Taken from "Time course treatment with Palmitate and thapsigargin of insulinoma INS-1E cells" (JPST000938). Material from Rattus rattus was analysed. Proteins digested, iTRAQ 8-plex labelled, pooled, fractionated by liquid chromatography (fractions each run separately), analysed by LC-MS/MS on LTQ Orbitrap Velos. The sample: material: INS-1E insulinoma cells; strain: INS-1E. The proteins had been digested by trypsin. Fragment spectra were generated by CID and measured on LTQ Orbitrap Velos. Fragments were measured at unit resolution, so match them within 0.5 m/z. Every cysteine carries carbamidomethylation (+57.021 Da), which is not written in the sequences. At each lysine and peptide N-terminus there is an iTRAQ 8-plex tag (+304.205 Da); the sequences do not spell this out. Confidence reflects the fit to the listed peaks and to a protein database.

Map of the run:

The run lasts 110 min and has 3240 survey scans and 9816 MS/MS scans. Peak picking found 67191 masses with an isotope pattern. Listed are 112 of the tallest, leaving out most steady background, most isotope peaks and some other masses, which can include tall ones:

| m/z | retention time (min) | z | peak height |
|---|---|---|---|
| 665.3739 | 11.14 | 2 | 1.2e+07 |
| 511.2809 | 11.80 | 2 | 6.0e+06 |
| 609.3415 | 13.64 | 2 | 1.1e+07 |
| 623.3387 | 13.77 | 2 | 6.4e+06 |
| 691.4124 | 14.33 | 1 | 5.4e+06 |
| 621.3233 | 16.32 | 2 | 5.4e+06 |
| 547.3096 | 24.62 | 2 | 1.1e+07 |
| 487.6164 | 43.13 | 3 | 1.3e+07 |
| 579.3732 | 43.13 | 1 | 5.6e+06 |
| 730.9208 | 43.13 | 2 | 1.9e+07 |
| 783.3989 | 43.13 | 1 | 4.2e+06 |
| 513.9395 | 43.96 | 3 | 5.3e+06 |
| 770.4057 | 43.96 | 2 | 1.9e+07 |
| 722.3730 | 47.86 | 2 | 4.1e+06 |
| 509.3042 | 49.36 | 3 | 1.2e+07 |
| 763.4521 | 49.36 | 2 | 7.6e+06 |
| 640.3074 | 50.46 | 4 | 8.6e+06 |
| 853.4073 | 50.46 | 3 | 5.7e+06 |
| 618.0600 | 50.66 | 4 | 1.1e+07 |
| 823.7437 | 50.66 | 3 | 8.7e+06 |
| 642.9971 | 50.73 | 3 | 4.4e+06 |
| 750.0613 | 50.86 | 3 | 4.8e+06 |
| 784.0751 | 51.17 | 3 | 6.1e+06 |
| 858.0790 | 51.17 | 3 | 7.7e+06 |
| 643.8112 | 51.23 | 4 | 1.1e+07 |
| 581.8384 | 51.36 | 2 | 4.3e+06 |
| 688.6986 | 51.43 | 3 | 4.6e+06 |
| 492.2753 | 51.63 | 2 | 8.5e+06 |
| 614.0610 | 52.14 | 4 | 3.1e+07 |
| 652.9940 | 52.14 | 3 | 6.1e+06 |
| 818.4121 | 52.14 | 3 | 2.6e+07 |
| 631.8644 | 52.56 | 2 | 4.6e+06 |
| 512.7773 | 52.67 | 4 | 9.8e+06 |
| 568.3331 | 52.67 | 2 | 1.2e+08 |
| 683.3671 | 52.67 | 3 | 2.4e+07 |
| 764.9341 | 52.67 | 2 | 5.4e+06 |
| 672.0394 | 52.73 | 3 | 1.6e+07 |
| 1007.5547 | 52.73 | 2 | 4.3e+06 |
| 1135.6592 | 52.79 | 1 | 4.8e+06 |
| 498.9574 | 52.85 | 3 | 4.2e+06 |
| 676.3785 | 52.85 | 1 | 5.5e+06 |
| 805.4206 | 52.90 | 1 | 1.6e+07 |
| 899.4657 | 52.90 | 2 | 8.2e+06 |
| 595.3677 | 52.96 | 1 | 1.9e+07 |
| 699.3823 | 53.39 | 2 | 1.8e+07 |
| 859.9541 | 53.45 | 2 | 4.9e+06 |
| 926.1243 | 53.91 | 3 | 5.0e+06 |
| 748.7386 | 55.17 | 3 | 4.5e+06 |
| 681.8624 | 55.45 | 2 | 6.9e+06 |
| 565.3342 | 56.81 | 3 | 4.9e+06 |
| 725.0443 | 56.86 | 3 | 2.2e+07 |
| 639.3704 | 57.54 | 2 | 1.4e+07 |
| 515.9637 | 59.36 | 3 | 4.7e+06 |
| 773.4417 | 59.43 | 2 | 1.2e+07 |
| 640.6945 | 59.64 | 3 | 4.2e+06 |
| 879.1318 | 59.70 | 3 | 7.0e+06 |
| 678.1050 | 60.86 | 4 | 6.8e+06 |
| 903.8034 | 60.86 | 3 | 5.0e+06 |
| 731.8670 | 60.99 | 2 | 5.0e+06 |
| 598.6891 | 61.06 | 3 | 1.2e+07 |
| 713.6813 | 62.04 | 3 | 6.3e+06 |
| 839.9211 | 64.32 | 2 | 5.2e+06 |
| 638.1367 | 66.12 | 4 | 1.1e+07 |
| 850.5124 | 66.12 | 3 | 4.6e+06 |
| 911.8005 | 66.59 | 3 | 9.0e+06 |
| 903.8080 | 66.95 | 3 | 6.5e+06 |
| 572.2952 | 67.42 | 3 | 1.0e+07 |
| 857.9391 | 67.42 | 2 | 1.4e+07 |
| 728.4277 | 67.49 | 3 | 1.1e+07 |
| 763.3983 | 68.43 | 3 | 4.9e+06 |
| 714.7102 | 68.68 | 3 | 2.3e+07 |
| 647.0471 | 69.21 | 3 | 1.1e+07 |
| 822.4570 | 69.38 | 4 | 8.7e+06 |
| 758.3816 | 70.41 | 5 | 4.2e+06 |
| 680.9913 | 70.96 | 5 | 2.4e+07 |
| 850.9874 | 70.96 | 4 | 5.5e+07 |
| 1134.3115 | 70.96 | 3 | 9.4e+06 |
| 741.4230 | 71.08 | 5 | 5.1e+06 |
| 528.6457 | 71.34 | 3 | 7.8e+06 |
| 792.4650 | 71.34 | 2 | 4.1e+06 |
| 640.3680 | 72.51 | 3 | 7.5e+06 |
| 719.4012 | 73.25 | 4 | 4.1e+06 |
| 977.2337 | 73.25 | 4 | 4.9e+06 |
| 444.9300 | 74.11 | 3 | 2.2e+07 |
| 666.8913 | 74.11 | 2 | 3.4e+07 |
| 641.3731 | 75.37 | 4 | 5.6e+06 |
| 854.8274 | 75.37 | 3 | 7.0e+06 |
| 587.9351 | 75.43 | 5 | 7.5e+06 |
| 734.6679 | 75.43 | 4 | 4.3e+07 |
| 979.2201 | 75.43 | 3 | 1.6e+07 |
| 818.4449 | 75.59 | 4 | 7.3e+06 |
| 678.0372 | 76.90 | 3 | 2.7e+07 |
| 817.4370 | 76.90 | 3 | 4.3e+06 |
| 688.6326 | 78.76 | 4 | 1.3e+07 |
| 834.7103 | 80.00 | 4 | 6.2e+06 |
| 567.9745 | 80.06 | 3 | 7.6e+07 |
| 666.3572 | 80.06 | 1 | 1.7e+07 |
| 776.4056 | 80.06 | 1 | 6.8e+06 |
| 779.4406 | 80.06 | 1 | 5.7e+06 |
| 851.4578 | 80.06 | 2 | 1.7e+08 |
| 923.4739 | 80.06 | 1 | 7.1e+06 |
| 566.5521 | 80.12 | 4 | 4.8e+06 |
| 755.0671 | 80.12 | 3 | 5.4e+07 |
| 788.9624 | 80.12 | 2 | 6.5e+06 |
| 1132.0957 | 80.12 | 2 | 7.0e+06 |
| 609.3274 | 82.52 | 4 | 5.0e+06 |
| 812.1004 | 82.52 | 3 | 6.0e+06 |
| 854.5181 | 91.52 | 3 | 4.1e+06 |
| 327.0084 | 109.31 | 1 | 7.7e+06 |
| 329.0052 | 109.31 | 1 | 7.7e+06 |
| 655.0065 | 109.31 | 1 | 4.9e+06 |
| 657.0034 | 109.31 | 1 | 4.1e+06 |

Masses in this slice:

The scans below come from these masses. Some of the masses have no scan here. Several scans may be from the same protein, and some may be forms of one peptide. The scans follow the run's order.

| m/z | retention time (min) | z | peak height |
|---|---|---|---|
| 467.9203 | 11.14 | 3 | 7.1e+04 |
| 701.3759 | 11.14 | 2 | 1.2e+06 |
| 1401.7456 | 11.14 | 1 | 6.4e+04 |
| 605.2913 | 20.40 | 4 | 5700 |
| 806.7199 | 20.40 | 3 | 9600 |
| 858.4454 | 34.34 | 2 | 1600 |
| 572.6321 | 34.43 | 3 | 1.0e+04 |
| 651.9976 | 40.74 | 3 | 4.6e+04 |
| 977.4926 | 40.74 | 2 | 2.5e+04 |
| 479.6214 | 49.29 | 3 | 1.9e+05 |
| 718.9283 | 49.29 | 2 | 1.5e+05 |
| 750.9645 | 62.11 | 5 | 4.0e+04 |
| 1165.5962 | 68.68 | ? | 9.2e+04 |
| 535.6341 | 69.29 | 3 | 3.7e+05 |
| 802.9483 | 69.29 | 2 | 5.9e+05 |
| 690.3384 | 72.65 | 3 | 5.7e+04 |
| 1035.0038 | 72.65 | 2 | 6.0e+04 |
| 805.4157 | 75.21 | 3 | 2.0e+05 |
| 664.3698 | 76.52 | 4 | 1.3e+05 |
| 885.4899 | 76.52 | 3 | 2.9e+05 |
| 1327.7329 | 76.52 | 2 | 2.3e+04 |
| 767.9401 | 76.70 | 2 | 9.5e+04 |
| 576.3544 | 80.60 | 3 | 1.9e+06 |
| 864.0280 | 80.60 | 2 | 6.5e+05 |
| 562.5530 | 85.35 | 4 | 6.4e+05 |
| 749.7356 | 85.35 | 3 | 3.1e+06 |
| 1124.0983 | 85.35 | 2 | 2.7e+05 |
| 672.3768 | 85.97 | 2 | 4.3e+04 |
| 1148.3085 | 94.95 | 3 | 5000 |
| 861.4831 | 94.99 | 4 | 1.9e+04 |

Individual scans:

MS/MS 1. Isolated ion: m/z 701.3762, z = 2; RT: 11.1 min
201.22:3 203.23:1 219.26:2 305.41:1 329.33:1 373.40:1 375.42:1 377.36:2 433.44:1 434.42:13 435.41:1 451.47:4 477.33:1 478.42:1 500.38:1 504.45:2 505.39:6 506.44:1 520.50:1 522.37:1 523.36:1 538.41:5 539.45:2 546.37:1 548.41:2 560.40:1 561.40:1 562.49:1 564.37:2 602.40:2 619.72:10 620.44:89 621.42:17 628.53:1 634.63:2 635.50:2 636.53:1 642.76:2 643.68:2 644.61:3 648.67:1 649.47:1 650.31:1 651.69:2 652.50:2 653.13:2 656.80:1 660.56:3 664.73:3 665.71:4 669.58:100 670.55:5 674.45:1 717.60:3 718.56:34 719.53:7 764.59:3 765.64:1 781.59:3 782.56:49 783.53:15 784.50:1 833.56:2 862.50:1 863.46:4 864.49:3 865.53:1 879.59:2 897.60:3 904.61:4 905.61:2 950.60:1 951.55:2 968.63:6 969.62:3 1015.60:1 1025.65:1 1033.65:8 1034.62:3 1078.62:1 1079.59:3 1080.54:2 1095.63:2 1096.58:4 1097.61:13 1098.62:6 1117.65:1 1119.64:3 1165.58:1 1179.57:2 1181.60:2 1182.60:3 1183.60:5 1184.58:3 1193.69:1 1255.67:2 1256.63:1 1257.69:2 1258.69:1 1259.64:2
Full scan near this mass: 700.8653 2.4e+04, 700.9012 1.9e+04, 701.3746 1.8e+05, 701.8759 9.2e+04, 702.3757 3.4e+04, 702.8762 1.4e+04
Candidate peptides:
1. EADPM(+15.99)SK 99%
Ions assigned: 434.42 = b1 or y1-17, 451.47 = y1, 505.39 = b2, 506.44 = b2 iso1, 538.41 = y2, 539.45 = y2 iso1, 602.40 = b3-18, 620.44 = b3, 621.42 = b3 iso1, 717.60 = b4, 764.59 = y4-18, 765.64 = y4-18 iso1, 782.56 = y4, 783.53 = y4 iso1, 864.49 = b5, 865.53 = b5 iso1, 897.60 = y5, 968.63 = y6, 969.62 = y6 iso1

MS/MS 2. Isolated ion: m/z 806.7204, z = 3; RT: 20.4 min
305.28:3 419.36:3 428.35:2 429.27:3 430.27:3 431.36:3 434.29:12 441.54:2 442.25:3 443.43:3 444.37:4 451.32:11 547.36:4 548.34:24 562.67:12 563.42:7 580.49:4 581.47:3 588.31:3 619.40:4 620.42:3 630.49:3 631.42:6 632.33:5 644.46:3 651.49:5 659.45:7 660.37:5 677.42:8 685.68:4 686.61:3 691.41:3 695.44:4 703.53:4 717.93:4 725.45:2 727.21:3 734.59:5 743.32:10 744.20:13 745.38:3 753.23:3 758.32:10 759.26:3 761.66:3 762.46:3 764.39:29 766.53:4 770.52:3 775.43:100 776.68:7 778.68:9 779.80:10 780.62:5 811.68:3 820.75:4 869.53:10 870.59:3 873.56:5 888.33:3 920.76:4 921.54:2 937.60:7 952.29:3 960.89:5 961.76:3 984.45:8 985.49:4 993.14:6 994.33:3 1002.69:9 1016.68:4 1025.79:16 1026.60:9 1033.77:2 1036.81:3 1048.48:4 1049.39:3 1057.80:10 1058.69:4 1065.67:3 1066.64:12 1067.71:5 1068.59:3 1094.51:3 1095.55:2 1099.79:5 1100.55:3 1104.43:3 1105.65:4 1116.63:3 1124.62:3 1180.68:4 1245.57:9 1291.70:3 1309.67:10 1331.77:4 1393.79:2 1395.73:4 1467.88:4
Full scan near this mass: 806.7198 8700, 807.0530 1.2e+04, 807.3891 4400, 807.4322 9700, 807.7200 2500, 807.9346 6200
Candidate peptides:
1. EYQRQDYM(+15.99)DAM(+15.99)AEK 99%
Ions assigned: 434.29 = b1, 451.32 = y1, 562.67 = b6^2+, 580.49 = y2, 651.49 = y3, 725.45 = b3, 775.43 = b9^2+, 869.53 = y5, 870.59 = y5 iso1, 993.14 = y13^2+, 1124.62 = b6

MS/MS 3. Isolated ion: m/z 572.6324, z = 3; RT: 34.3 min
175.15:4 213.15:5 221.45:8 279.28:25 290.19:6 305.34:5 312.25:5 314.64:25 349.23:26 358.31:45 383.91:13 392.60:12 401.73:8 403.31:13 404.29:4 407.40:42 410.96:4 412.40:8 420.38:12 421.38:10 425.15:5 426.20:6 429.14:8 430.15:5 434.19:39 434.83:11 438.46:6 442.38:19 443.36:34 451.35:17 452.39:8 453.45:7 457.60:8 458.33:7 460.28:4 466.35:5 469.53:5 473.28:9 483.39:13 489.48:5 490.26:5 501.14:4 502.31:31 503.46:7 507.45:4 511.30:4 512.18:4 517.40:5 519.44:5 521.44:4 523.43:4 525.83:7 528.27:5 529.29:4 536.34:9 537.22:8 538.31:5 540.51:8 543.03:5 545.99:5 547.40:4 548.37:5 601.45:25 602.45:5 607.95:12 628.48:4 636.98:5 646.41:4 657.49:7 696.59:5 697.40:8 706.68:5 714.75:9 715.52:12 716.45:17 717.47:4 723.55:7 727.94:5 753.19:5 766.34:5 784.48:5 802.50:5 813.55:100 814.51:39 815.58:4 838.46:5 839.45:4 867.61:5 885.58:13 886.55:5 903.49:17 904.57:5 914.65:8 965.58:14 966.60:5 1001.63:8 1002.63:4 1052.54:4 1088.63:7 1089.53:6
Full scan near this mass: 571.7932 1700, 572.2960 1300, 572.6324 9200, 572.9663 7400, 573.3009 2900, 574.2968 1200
Candidate peptides:
1. HDASSTPDVVLDR 99%
Ions assigned: 175.15 = y1, 279.28 = b2^2+, 290.19 = y2, 314.64 = b3^2+, 358.31 = b4^2+, 403.31 = y3, 404.29 = y3 iso1, 407.40 = y7^2+, 442.38 = b1, 443.36 = b6-18^2+, 502.31 = y4, 503.46 = y4 iso1, 601.45 = y5, 602.45 = y5 iso1, 607.95 = b9^2+, 628.48 = b3, 697.40 = b4-18, 715.52 = b4, 716.45 = y6, 717.47 = y6 iso1, 784.48 = b5-18, 802.50 = b5, 813.55 = y7, 814.51 = y7 iso1, 903.49 = b6, 904.57 = b6 iso1, 914.65 = y8, 1001.63 = y9, 1002.63 = y9 iso1, 1088.63 = y10, 1089.53 = y10 iso1

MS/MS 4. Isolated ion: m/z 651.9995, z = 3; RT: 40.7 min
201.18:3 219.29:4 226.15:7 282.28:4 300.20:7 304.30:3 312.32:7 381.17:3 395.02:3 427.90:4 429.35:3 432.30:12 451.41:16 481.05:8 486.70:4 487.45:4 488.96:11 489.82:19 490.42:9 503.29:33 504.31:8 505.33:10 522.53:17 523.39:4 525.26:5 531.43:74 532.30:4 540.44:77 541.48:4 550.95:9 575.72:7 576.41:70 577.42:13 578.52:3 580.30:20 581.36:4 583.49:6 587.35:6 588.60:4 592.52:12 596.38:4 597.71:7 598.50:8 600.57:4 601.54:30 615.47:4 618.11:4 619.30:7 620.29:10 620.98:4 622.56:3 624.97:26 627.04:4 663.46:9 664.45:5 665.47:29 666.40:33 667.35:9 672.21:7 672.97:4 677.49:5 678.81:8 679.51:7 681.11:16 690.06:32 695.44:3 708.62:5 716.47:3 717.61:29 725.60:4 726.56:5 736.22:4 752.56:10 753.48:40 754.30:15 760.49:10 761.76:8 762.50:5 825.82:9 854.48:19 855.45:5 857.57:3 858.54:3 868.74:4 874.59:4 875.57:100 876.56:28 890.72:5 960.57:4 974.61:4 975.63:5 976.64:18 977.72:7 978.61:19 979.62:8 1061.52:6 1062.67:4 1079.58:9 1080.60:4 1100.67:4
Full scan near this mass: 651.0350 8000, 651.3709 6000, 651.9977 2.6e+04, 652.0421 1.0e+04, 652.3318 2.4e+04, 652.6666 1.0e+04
Candidate peptides:
1. SLAPSDPQTSYAQER 99%
Ions assigned: 304.30 = y2, 427.90 = y7^2+, 432.30 = y3, 503.29 = y4, 504.31 = y4 iso1, 505.33 = b2, 531.43 = y9-18^2+, 540.44 = y9^2+, 550.95 = b8^2+, 576.41 = b3, 577.42 = b3 iso1, 592.52 = b9-18^2+, 601.54 = b9^2+, 666.40 = y5, 667.35 = y5 iso1, 681.11 = y12-18^2+, 690.06 = y12^2+, 717.61 = b11-18^2+, 725.60 = y13^2+, 753.48 = y6, 754.30 = y6 iso1, 760.49 = b5, 854.48 = y7, 855.45 = y7 iso1, 857.57 = b6-18, 875.57 = b6, 876.56 = b6 iso1, 1079.58 = y9, 1080.60 = y9 iso1, 1100.67 = b8

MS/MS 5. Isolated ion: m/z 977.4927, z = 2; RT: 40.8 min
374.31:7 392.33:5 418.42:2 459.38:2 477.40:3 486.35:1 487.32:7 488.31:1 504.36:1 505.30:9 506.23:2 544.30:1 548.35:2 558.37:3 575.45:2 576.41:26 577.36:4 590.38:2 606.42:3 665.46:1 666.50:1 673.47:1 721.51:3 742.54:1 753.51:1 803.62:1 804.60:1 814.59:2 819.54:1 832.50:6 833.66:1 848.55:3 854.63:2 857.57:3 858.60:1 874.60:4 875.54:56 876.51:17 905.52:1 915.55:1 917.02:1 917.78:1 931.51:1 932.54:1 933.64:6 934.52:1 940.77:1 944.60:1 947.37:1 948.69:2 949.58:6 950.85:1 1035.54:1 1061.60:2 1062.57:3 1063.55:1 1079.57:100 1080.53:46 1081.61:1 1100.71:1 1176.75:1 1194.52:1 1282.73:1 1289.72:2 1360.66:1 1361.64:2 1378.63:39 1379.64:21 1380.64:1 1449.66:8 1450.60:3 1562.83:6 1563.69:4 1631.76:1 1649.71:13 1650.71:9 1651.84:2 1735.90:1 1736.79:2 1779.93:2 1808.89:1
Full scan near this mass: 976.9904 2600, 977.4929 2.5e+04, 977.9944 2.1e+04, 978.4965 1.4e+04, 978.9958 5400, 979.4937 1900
The same neutral mass as scan 4, at another charge and at about the same time. The peaks in common include that scan's b2, b3, b6 and y9.
Candidate peptides:
1. SLAPSDPQTSYAQER 99%
Ions assigned: 392.33 = b1, 477.40 = a2, 487.32 = b2-18, 488.31 = b2-18 iso1, 505.30 = b2, 506.23 = b2 iso1, 548.35 = a3, 558.37 = b3-18, 576.41 = b3, 577.36 = b3 iso1, 857.57 = b6-18, 858.60 = b6-18 iso1, 875.54 = b6, 876.51 = b6 iso1, 1062.57 = y9-17, 1063.55 = y9-17 iso1, 1079.57 = y9, 1080.53 = y9 iso1, 1361.64 = y12-17, 1378.63 = y12, 1379.64 = y12 iso1, 1449.66 = y13, 1450.60 = y13 iso1, 1562.83 = y14, 1563.69 = y14 iso1, 1779.93 = b14

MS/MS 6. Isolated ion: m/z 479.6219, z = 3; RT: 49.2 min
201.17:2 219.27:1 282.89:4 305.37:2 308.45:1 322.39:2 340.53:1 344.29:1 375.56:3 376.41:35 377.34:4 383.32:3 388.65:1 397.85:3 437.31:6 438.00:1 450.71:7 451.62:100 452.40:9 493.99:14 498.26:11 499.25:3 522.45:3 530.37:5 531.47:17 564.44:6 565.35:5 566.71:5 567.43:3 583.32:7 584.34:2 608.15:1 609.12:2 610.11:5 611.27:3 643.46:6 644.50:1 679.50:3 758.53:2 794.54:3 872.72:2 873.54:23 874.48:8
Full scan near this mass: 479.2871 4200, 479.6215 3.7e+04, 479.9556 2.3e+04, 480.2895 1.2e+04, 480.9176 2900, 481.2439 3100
Candidate peptides:
1. APGIDDIK 99%
Ions assigned: 282.89 = y2^2+, 376.41 = b1, 377.34 = b1 iso1, 397.85 = y4^2+, 437.31 = b6^2+, 451.62 = y1, 493.99 = b7^2+, 522.45 = y7-18^2+, 530.37 = b3, 531.47 = y7^2+, 564.44 = y2, 643.46 = b4, 644.50 = b4 iso1, 679.50 = y3, 758.53 = b5, 794.54 = y4, 873.54 = b6, 874.48 = b6 iso1

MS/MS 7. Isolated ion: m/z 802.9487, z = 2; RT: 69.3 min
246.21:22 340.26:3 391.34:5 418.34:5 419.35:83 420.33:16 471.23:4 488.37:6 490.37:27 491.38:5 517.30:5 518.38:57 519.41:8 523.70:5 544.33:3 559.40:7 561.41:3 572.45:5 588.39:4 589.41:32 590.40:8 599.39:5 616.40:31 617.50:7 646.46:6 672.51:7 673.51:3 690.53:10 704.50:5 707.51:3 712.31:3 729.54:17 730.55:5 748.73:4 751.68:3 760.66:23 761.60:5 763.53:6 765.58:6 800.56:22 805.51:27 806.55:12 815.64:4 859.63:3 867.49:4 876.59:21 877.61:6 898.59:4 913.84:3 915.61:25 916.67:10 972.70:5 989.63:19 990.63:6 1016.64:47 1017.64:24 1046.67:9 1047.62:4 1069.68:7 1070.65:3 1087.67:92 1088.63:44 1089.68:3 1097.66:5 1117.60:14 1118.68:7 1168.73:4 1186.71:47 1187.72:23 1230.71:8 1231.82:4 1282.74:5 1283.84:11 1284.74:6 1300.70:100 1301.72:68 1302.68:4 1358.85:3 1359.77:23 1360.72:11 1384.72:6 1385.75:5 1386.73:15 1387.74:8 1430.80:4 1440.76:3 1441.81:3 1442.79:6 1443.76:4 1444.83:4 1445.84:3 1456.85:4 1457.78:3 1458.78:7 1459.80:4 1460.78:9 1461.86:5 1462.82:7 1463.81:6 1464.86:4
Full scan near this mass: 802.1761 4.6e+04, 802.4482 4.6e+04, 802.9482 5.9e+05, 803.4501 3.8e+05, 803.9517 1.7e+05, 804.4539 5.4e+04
Candidate peptides:
1. NVATDALGALEAR 99%
Ions assigned: 246.21 = y2, 391.34 = a1, 419.35 = b1, 420.33 = b1 iso1, 488.37 = y4, 490.37 = a2, 518.38 = b2, 519.41 = b2 iso1, 544.33 = y11^2+, 559.40 = y5, 561.41 = a3, 572.45 = b3-17, 589.41 = b3, 590.40 = b3 iso1, 599.39 = y6-17, 616.40 = y6, 617.50 = y6 iso1, 672.51 = b4-18, 690.53 = b4, 729.54 = y7, 730.55 = y7 iso1, 800.56 = y8, 805.51 = b5, 806.55 = b5 iso1, 876.59 = b6, 877.61 = b6 iso1, 898.59 = y9-17, 915.61 = y9, 916.67 = y9 iso1, 972.70 = b7-17, 989.63 = b7, 990.63 = b7 iso1, 1016.64 = y10, 1017.64 = y10 iso1, 1046.67 = b8, 1047.62 = b8 iso1, 1069.68 = y11-18, 1087.67 = y11, 1088.63 = y11 iso1, 1117.60 = b9, 1118.68 = b9 iso1, 1168.73 = y12-18, 1186.71 = y12, 1187.72 = y12 iso1, 1230.71 = b10, 1231.82 = b10 iso1, 1359.77 = b11, 1360.72 = b11 iso1, 1430.80 = b12

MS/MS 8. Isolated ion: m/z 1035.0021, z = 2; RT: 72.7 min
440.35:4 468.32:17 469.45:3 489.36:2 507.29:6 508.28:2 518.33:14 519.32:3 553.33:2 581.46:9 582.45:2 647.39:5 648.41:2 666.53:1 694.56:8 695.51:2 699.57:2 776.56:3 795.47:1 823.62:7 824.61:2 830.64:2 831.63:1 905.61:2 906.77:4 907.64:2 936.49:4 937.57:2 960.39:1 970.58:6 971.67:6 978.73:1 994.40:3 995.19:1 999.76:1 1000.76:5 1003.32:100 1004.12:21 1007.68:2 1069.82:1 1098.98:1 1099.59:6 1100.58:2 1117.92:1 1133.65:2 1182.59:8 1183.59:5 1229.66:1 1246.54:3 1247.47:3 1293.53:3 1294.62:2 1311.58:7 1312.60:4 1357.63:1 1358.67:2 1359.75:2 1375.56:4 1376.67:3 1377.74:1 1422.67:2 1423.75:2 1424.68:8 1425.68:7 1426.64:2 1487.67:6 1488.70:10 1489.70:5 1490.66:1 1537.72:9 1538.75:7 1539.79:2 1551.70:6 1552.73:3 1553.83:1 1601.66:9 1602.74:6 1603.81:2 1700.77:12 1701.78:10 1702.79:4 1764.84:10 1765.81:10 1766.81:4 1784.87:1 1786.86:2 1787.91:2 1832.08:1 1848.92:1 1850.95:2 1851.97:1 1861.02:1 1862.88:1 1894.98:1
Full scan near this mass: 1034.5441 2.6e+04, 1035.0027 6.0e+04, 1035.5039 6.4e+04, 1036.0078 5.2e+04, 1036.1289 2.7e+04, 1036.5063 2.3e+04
Candidate peptides:
1. YILEM(+15.99)YCEEPFVR 99%
Ions assigned: 440.35 = a1, 468.32 = b1, 469.45 = b1 iso1, 518.33 = y4, 519.32 = y4 iso1, 581.46 = b2, 582.45 = b2 iso1, 647.39 = y5, 648.41 = y5 iso1, 694.56 = b3, 695.51 = b3 iso1, 776.56 = y6, 823.62 = b4, 824.61 = b4 iso1, 936.49 = y7, 937.57 = y7 iso1, 970.58 = b5, 1099.59 = y8, 1100.58 = y8 iso1, 1133.65 = b6, 1246.54 = y9, 1247.47 = y9 iso1, 1293.53 = b7, 1294.62 = b7 iso1, 1358.67 = y10-17, 1359.75 = y10-17 iso1, 1375.56 = y10, 1376.67 = y10 iso1, 1488.70 = y11, 1489.70 = y11 iso1, 1551.70 = b9, 1552.73 = b9 iso1, 1601.66 = y12, 1602.74 = y12 iso1

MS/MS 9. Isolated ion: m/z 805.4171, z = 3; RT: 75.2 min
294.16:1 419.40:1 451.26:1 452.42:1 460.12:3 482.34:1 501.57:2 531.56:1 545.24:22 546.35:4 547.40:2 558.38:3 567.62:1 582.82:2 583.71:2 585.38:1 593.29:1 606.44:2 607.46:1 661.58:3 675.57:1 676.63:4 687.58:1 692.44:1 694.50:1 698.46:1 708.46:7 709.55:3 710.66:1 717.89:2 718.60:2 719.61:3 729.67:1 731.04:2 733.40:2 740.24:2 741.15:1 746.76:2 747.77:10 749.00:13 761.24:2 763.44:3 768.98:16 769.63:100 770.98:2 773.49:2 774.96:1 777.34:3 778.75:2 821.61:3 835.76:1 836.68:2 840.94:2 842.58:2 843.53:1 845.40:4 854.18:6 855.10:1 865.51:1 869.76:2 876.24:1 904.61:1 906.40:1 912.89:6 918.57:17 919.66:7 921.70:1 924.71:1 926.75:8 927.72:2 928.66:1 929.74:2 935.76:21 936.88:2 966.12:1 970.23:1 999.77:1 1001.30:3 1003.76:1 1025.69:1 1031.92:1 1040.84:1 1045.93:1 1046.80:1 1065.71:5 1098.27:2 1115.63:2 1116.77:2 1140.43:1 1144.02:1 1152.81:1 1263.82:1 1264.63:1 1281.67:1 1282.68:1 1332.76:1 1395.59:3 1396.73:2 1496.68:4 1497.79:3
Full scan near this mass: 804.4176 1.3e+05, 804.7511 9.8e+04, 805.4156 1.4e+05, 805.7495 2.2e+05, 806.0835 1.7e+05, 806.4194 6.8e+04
Candidate peptides:
1. SVDLAQFSENTPLYPICR 99%
Ions assigned: 545.24 = y4, 546.35 = y4 iso1, 558.38 = y9-18^2+, 606.44 = b3, 708.46 = y5, 709.55 = y5 iso1, 719.61 = b4, 749.00 = y12^2+ or b11^2+, 821.61 = y6, 854.18 = b13^2+, 918.57 = y7 or b6, 926.75 = b14-18^2+, 935.76 = b14^2+, 1065.71 = b7, 1395.59 = b10, 1396.73 = b10 iso1

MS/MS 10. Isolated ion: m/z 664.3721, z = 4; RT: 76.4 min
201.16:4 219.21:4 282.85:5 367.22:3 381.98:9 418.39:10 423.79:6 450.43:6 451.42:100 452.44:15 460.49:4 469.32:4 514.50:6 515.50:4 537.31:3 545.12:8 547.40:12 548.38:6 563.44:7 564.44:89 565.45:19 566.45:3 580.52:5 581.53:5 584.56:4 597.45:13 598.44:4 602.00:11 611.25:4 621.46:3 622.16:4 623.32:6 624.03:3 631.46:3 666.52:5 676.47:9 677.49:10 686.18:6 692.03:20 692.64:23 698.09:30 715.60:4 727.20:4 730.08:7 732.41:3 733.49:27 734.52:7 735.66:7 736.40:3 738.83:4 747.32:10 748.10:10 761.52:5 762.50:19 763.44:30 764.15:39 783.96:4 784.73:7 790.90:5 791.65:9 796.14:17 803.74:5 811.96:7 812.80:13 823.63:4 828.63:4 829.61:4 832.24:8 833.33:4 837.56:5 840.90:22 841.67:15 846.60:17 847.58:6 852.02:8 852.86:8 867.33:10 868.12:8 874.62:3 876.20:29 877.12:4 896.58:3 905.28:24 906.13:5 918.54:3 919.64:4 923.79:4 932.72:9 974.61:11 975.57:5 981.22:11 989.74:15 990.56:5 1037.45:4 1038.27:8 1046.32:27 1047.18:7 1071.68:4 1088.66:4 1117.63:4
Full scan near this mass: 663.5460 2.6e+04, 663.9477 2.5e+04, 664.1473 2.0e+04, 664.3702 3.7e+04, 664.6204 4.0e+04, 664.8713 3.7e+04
Candidate peptides:
1. LEEGLQNNQYEGALNLLK 99%
Ions assigned: 418.39 = b1, 451.42 = y1, 452.44 = y1 iso1, 547.40 = b2, 564.44 = y2, 565.45 = y2 iso1, 602.00 = b8^2+, 676.47 = b3, 677.49 = y3, 733.49 = b4, 734.52 = b4 iso1, 747.32 = b10^2+, 791.65 = y4, 811.96 = b11^2+, 840.90 = y12^2+ or b12^2+, 846.60 = b5, 847.58 = b5 iso1, 876.20 = b13^2+, 905.28 = y13^2+, 932.72 = b14^2+, 974.61 = b6, 975.57 = b6 iso1, 989.74 = b15^2+, 1046.32 = b16^2+ or y16-17^2+, 1071.68 = b7-17, 1088.66 = b7

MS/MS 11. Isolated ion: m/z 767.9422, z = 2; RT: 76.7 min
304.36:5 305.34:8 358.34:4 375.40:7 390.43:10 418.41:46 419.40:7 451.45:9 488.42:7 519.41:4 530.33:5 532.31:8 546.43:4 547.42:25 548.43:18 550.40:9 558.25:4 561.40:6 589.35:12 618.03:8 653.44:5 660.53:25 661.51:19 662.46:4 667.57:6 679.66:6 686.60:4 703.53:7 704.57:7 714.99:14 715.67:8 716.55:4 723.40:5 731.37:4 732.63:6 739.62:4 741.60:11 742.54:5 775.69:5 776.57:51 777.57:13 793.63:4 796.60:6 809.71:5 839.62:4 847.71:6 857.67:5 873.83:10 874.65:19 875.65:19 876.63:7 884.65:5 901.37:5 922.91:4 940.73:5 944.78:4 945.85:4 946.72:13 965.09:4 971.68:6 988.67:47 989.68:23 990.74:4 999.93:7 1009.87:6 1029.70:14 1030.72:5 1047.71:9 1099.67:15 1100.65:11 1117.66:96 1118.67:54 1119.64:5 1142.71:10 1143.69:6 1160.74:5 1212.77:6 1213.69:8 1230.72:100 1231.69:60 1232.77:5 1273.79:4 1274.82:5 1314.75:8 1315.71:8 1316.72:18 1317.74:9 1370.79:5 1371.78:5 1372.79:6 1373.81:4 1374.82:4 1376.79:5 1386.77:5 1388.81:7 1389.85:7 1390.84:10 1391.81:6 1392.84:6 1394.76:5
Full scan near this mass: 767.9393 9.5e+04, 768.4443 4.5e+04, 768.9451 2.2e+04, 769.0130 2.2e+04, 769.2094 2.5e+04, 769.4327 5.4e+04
Candidate peptides:
1. IENDVATILSR 99%
Ions assigned: 358.34 = y3-17, 375.40 = y3, 390.43 = a1, 418.41 = b1, 419.40 = b1 iso1, 488.42 = y4, 519.41 = a2, 547.42 = b2, 550.40 = y10-18^2+, 589.35 = y5, 660.53 = y6, 661.51 = b3, 662.46 = b3 iso1, 741.60 = y7-18, 776.57 = b4, 777.57 = b4 iso1, 874.65 = y8, 875.65 = b5, 876.63 = b5 iso1, 946.72 = b6, 971.68 = y9-17, 988.67 = y9, 989.68 = y9 iso1, 1029.70 = b7-18, 1047.71 = b7, 1099.67 = y10-18, 1117.66 = y10, 1118.67 = y10 iso1, 1142.71 = b8-18, 1160.74 = b8, 1273.79 = b9

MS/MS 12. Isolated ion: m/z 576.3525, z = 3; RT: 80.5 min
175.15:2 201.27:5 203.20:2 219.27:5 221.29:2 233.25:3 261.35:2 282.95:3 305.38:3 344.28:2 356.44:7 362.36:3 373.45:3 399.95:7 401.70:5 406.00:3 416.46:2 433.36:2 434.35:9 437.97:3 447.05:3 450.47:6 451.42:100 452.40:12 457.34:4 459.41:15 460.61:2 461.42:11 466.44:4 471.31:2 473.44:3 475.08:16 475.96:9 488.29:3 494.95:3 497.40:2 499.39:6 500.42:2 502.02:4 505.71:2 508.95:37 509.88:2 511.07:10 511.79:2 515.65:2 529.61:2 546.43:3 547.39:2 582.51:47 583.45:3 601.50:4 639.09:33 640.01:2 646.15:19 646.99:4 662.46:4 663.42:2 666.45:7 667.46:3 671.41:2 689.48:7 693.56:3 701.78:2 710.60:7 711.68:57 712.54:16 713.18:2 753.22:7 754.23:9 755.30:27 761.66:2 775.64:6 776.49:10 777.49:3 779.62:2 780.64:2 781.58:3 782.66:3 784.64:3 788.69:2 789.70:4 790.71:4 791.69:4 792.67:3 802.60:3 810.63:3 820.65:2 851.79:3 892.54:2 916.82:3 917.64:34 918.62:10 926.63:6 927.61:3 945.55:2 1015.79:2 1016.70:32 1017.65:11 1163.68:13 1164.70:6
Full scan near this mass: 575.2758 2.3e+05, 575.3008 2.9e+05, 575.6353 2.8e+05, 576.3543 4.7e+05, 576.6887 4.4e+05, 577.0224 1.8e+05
Candidate peptides:
1. GVIDLDVFLK 90%
Ions assigned: 362.36 = b1, 434.35 = y1-17, 451.42 = y1, 452.40 = y1 iso1, 459.41 = b6^2+, 461.42 = b2, 508.95 = b7^2+, 511.07 = y6-18^2+, 582.51 = b8^2+, 639.09 = b9^2+, 689.48 = b4, 693.56 = y3-18, 711.68 = y3, 712.54 = y3 iso1, 802.60 = b5, 810.63 = y4, 917.64 = b6, 918.62 = b6 iso1, 1016.70 = b7, 1017.65 = b7 iso1, 1163.68 = b8, 1164.70 = b8 iso1

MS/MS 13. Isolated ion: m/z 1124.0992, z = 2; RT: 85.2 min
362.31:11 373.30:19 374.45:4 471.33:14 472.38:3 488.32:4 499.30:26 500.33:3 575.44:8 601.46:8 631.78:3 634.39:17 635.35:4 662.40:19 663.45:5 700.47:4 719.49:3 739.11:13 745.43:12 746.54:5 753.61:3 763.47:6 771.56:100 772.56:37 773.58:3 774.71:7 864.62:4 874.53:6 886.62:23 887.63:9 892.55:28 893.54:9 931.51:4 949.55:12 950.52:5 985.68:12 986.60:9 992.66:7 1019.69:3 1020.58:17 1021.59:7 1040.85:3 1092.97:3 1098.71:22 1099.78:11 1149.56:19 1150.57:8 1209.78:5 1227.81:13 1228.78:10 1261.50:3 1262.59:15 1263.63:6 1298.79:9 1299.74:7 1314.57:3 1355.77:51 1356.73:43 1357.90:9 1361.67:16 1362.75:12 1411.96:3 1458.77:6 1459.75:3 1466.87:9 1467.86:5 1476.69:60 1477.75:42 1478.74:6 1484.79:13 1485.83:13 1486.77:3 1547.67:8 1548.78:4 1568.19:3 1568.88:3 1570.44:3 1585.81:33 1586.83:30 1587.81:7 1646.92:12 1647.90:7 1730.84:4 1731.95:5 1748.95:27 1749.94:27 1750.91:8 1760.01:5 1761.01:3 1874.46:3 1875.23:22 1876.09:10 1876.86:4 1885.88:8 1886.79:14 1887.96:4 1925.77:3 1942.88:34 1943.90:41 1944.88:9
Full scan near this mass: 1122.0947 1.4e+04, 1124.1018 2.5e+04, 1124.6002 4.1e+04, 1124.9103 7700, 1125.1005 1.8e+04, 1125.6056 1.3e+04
Candidate peptides:
1. GHYTEGAELVDAVLDVVR 99%
Ions assigned: 362.31 = b1, 373.30 = y3, 374.45 = y3 iso1, 471.33 = a2 or y4-17, 488.32 = y4, 499.30 = b2, 500.33 = b2 iso1, 601.46 = y5, 634.39 = a3, 662.40 = b3, 663.45 = b3 iso1, 700.47 = y6, 739.11 = b11^2+, 745.43 = b4-18, 746.54 = b4-18 iso1, 763.47 = b4, 771.56 = y7, 772.56 = y7 iso1, 864.62 = a5, 874.53 = b5-18, 886.62 = y8, 887.63 = y8 iso1, 892.55 = b5, 893.54 = b5 iso1, 931.51 = b6-18, 949.55 = b6, 950.52 = b6 iso1, 985.68 = y9, 986.60 = y9 iso1, 992.66 = a7, 1020.58 = b7, 1021.59 = b7 iso1, 1098.71 = y10, 1099.78 = y10 iso1, 1149.56 = b8, 1150.57 = b8 iso1, 1209.78 = y11-18, 1227.81 = y11, 1228.78 = y11 iso1, 1262.59 = b9, 1263.63 = b9 iso1, 1298.79 = y12, 1299.74 = y12 iso1, 1355.77 = y13, 1356.73 = y13 iso1, 1361.67 = b10, 1362.75 = b10 iso1, 1458.77 = b11-18, 1466.87 = y14-18, 1476.69 = b11, 1477.75 = b11 iso1, 1484.79 = y14, 1485.83 = y14 iso1, 1547.67 = b12, 1548.78 = b12 iso1, 1568.88 = y15-17, 1585.81 = y15, 1586.83 = y15 iso1, 1646.92 = b13, 1647.90 = b13 iso1, 1730.84 = y16-18, 1748.95 = y16, 1749.94 = y16 iso1, 1760.01 = b14, 1761.01 = b14 iso1, 1885.88 = y17

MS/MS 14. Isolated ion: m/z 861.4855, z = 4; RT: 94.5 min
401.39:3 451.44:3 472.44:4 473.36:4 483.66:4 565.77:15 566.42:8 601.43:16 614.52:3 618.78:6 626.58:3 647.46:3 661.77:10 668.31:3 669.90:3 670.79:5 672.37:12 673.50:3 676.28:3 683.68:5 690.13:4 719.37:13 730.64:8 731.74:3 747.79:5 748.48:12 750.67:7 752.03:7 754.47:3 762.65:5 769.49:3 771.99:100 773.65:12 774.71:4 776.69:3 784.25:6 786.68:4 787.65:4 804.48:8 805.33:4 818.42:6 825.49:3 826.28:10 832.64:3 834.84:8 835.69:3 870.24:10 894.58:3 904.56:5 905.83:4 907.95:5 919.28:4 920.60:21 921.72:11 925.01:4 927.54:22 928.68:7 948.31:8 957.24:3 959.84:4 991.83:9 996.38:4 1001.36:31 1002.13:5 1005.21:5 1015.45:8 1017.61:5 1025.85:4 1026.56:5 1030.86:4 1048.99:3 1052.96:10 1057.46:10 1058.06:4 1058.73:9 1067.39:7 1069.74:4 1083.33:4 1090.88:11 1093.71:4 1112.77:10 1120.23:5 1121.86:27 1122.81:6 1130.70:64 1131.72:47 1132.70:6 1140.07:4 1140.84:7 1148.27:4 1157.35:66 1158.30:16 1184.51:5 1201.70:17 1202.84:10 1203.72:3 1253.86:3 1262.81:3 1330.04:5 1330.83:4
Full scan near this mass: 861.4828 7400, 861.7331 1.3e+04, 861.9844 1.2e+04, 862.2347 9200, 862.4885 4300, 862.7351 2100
Candidate peptides:
1. LKDM(+15.99)LIVETADM(+15.99)LQAPLFTAEALLR 99%
Ions assigned: 401.39 = y3, 472.44 = y4, 601.43 = y5, 672.37 = y6, 673.50 = y6 iso1, 719.37 = b7^2+, 773.65 = y7, 774.71 = y7 iso1, 870.24 = b10^2+, 920.60 = y8, 921.72 = y8 iso1, 927.54 = b11^2+, 1001.36 = b12^2+, 1052.96 = y19^2+, 1057.46 = b13^2+, 1121.86 = b14^2+, 1130.70 = y10, 1131.72 = y10 iso1, 1157.35 = b15^2+, 1201.70 = y11, 1202.84 = y11 iso1

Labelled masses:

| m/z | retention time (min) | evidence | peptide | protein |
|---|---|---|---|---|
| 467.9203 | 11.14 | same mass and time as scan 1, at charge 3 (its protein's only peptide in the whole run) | EADPM(+15.99)SK | Ykt6 (rests on one peptide) |
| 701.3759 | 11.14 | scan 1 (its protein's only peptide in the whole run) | EADPM(+15.99)SK | Ykt6 (rests on one peptide) |
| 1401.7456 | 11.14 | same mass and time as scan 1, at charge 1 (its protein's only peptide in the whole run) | EADPM(+15.99)SK | Ykt6 (rests on one peptide) |
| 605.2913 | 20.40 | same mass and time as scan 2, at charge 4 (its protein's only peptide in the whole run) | EYQRQDYM(+15.99)DAM(+15.99)AEK | Prkrip1 (rests on one peptide) |
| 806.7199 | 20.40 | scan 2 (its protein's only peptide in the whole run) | EYQRQDYM(+15.99)DAM(+15.99)AEK | Prkrip1 (rests on one peptide) |
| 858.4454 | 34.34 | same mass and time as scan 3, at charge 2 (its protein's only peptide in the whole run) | HDASSTPDVVLDR | Kdm8 (rests on one peptide) |
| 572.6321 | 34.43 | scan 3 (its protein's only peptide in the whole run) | HDASSTPDVVLDR | Kdm8 (rests on one peptide) |
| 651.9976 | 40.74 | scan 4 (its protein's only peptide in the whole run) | SLAPSDPQTSYAQER | Peg3 (rests on one peptide) |
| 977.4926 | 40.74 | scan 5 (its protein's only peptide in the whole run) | SLAPSDPQTSYAQER | Peg3 (rests on one peptide) |
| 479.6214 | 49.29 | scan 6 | APGIDDIK | Wnk1 |
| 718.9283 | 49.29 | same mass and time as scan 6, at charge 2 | APGIDDIK | Wnk1 |
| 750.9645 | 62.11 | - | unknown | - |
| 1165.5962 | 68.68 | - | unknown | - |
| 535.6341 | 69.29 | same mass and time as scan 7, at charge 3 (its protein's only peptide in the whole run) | NVATDALGALEAR | Reep6 (rests on one peptide) |
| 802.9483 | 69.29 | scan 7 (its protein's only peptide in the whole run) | NVATDALGALEAR | Reep6 (rests on one peptide) |
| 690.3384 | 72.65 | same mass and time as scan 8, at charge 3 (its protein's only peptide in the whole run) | YILEM(+15.99)YCEEPFVR | Pus1 (rests on one peptide) |
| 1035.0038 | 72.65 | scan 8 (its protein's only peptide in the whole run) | YILEM(+15.99)YCEEPFVR | Pus1 (rests on one peptide) |
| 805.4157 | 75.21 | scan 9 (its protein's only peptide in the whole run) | SVDLAQFSENTPLYPICR | Lin37 (rests on one peptide) |
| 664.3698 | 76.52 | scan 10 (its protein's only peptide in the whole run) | LEEGLQNNQYEGALNLLK | Wdr36 (rests on one peptide) |
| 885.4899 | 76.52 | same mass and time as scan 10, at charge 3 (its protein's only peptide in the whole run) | LEEGLQNNQYEGALNLLK | Wdr36 (rests on one peptide) |
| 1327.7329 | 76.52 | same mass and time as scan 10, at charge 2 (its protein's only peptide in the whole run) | LEEGLQNNQYEGALNLLK | Wdr36 (rests on one peptide) |
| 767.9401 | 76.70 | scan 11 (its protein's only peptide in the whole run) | IENDVATILSR | Wasf1 (rests on one peptide) |
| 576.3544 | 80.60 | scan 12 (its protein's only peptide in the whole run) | GVIDLDVFLK | Tsg101 (rests on one peptide) |
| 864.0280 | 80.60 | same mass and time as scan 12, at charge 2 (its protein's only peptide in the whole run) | GVIDLDVFLK | Tsg101 (rests on one peptide) |
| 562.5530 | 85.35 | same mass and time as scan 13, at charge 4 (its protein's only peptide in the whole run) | GHYTEGAELVDAVLDVVR | Tubb4a (rests on one peptide) |
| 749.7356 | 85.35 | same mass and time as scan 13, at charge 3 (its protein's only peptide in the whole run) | GHYTEGAELVDAVLDVVR | Tubb4a (rests on one peptide) |
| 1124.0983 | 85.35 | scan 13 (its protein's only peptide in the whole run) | GHYTEGAELVDAVLDVVR | Tubb4a (rests on one peptide) |
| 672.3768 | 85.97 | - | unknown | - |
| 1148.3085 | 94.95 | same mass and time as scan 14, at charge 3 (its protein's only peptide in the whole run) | LKDM(+15.99)LIVETADM(+15.99)LQAPLFTAEALLR | Ankib1 (rests on one peptide) |
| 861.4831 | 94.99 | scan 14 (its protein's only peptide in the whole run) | LKDM(+15.99)LIVETADM(+15.99)LQAPLFTAEALLR | Ankib1 (rests on one peptide) |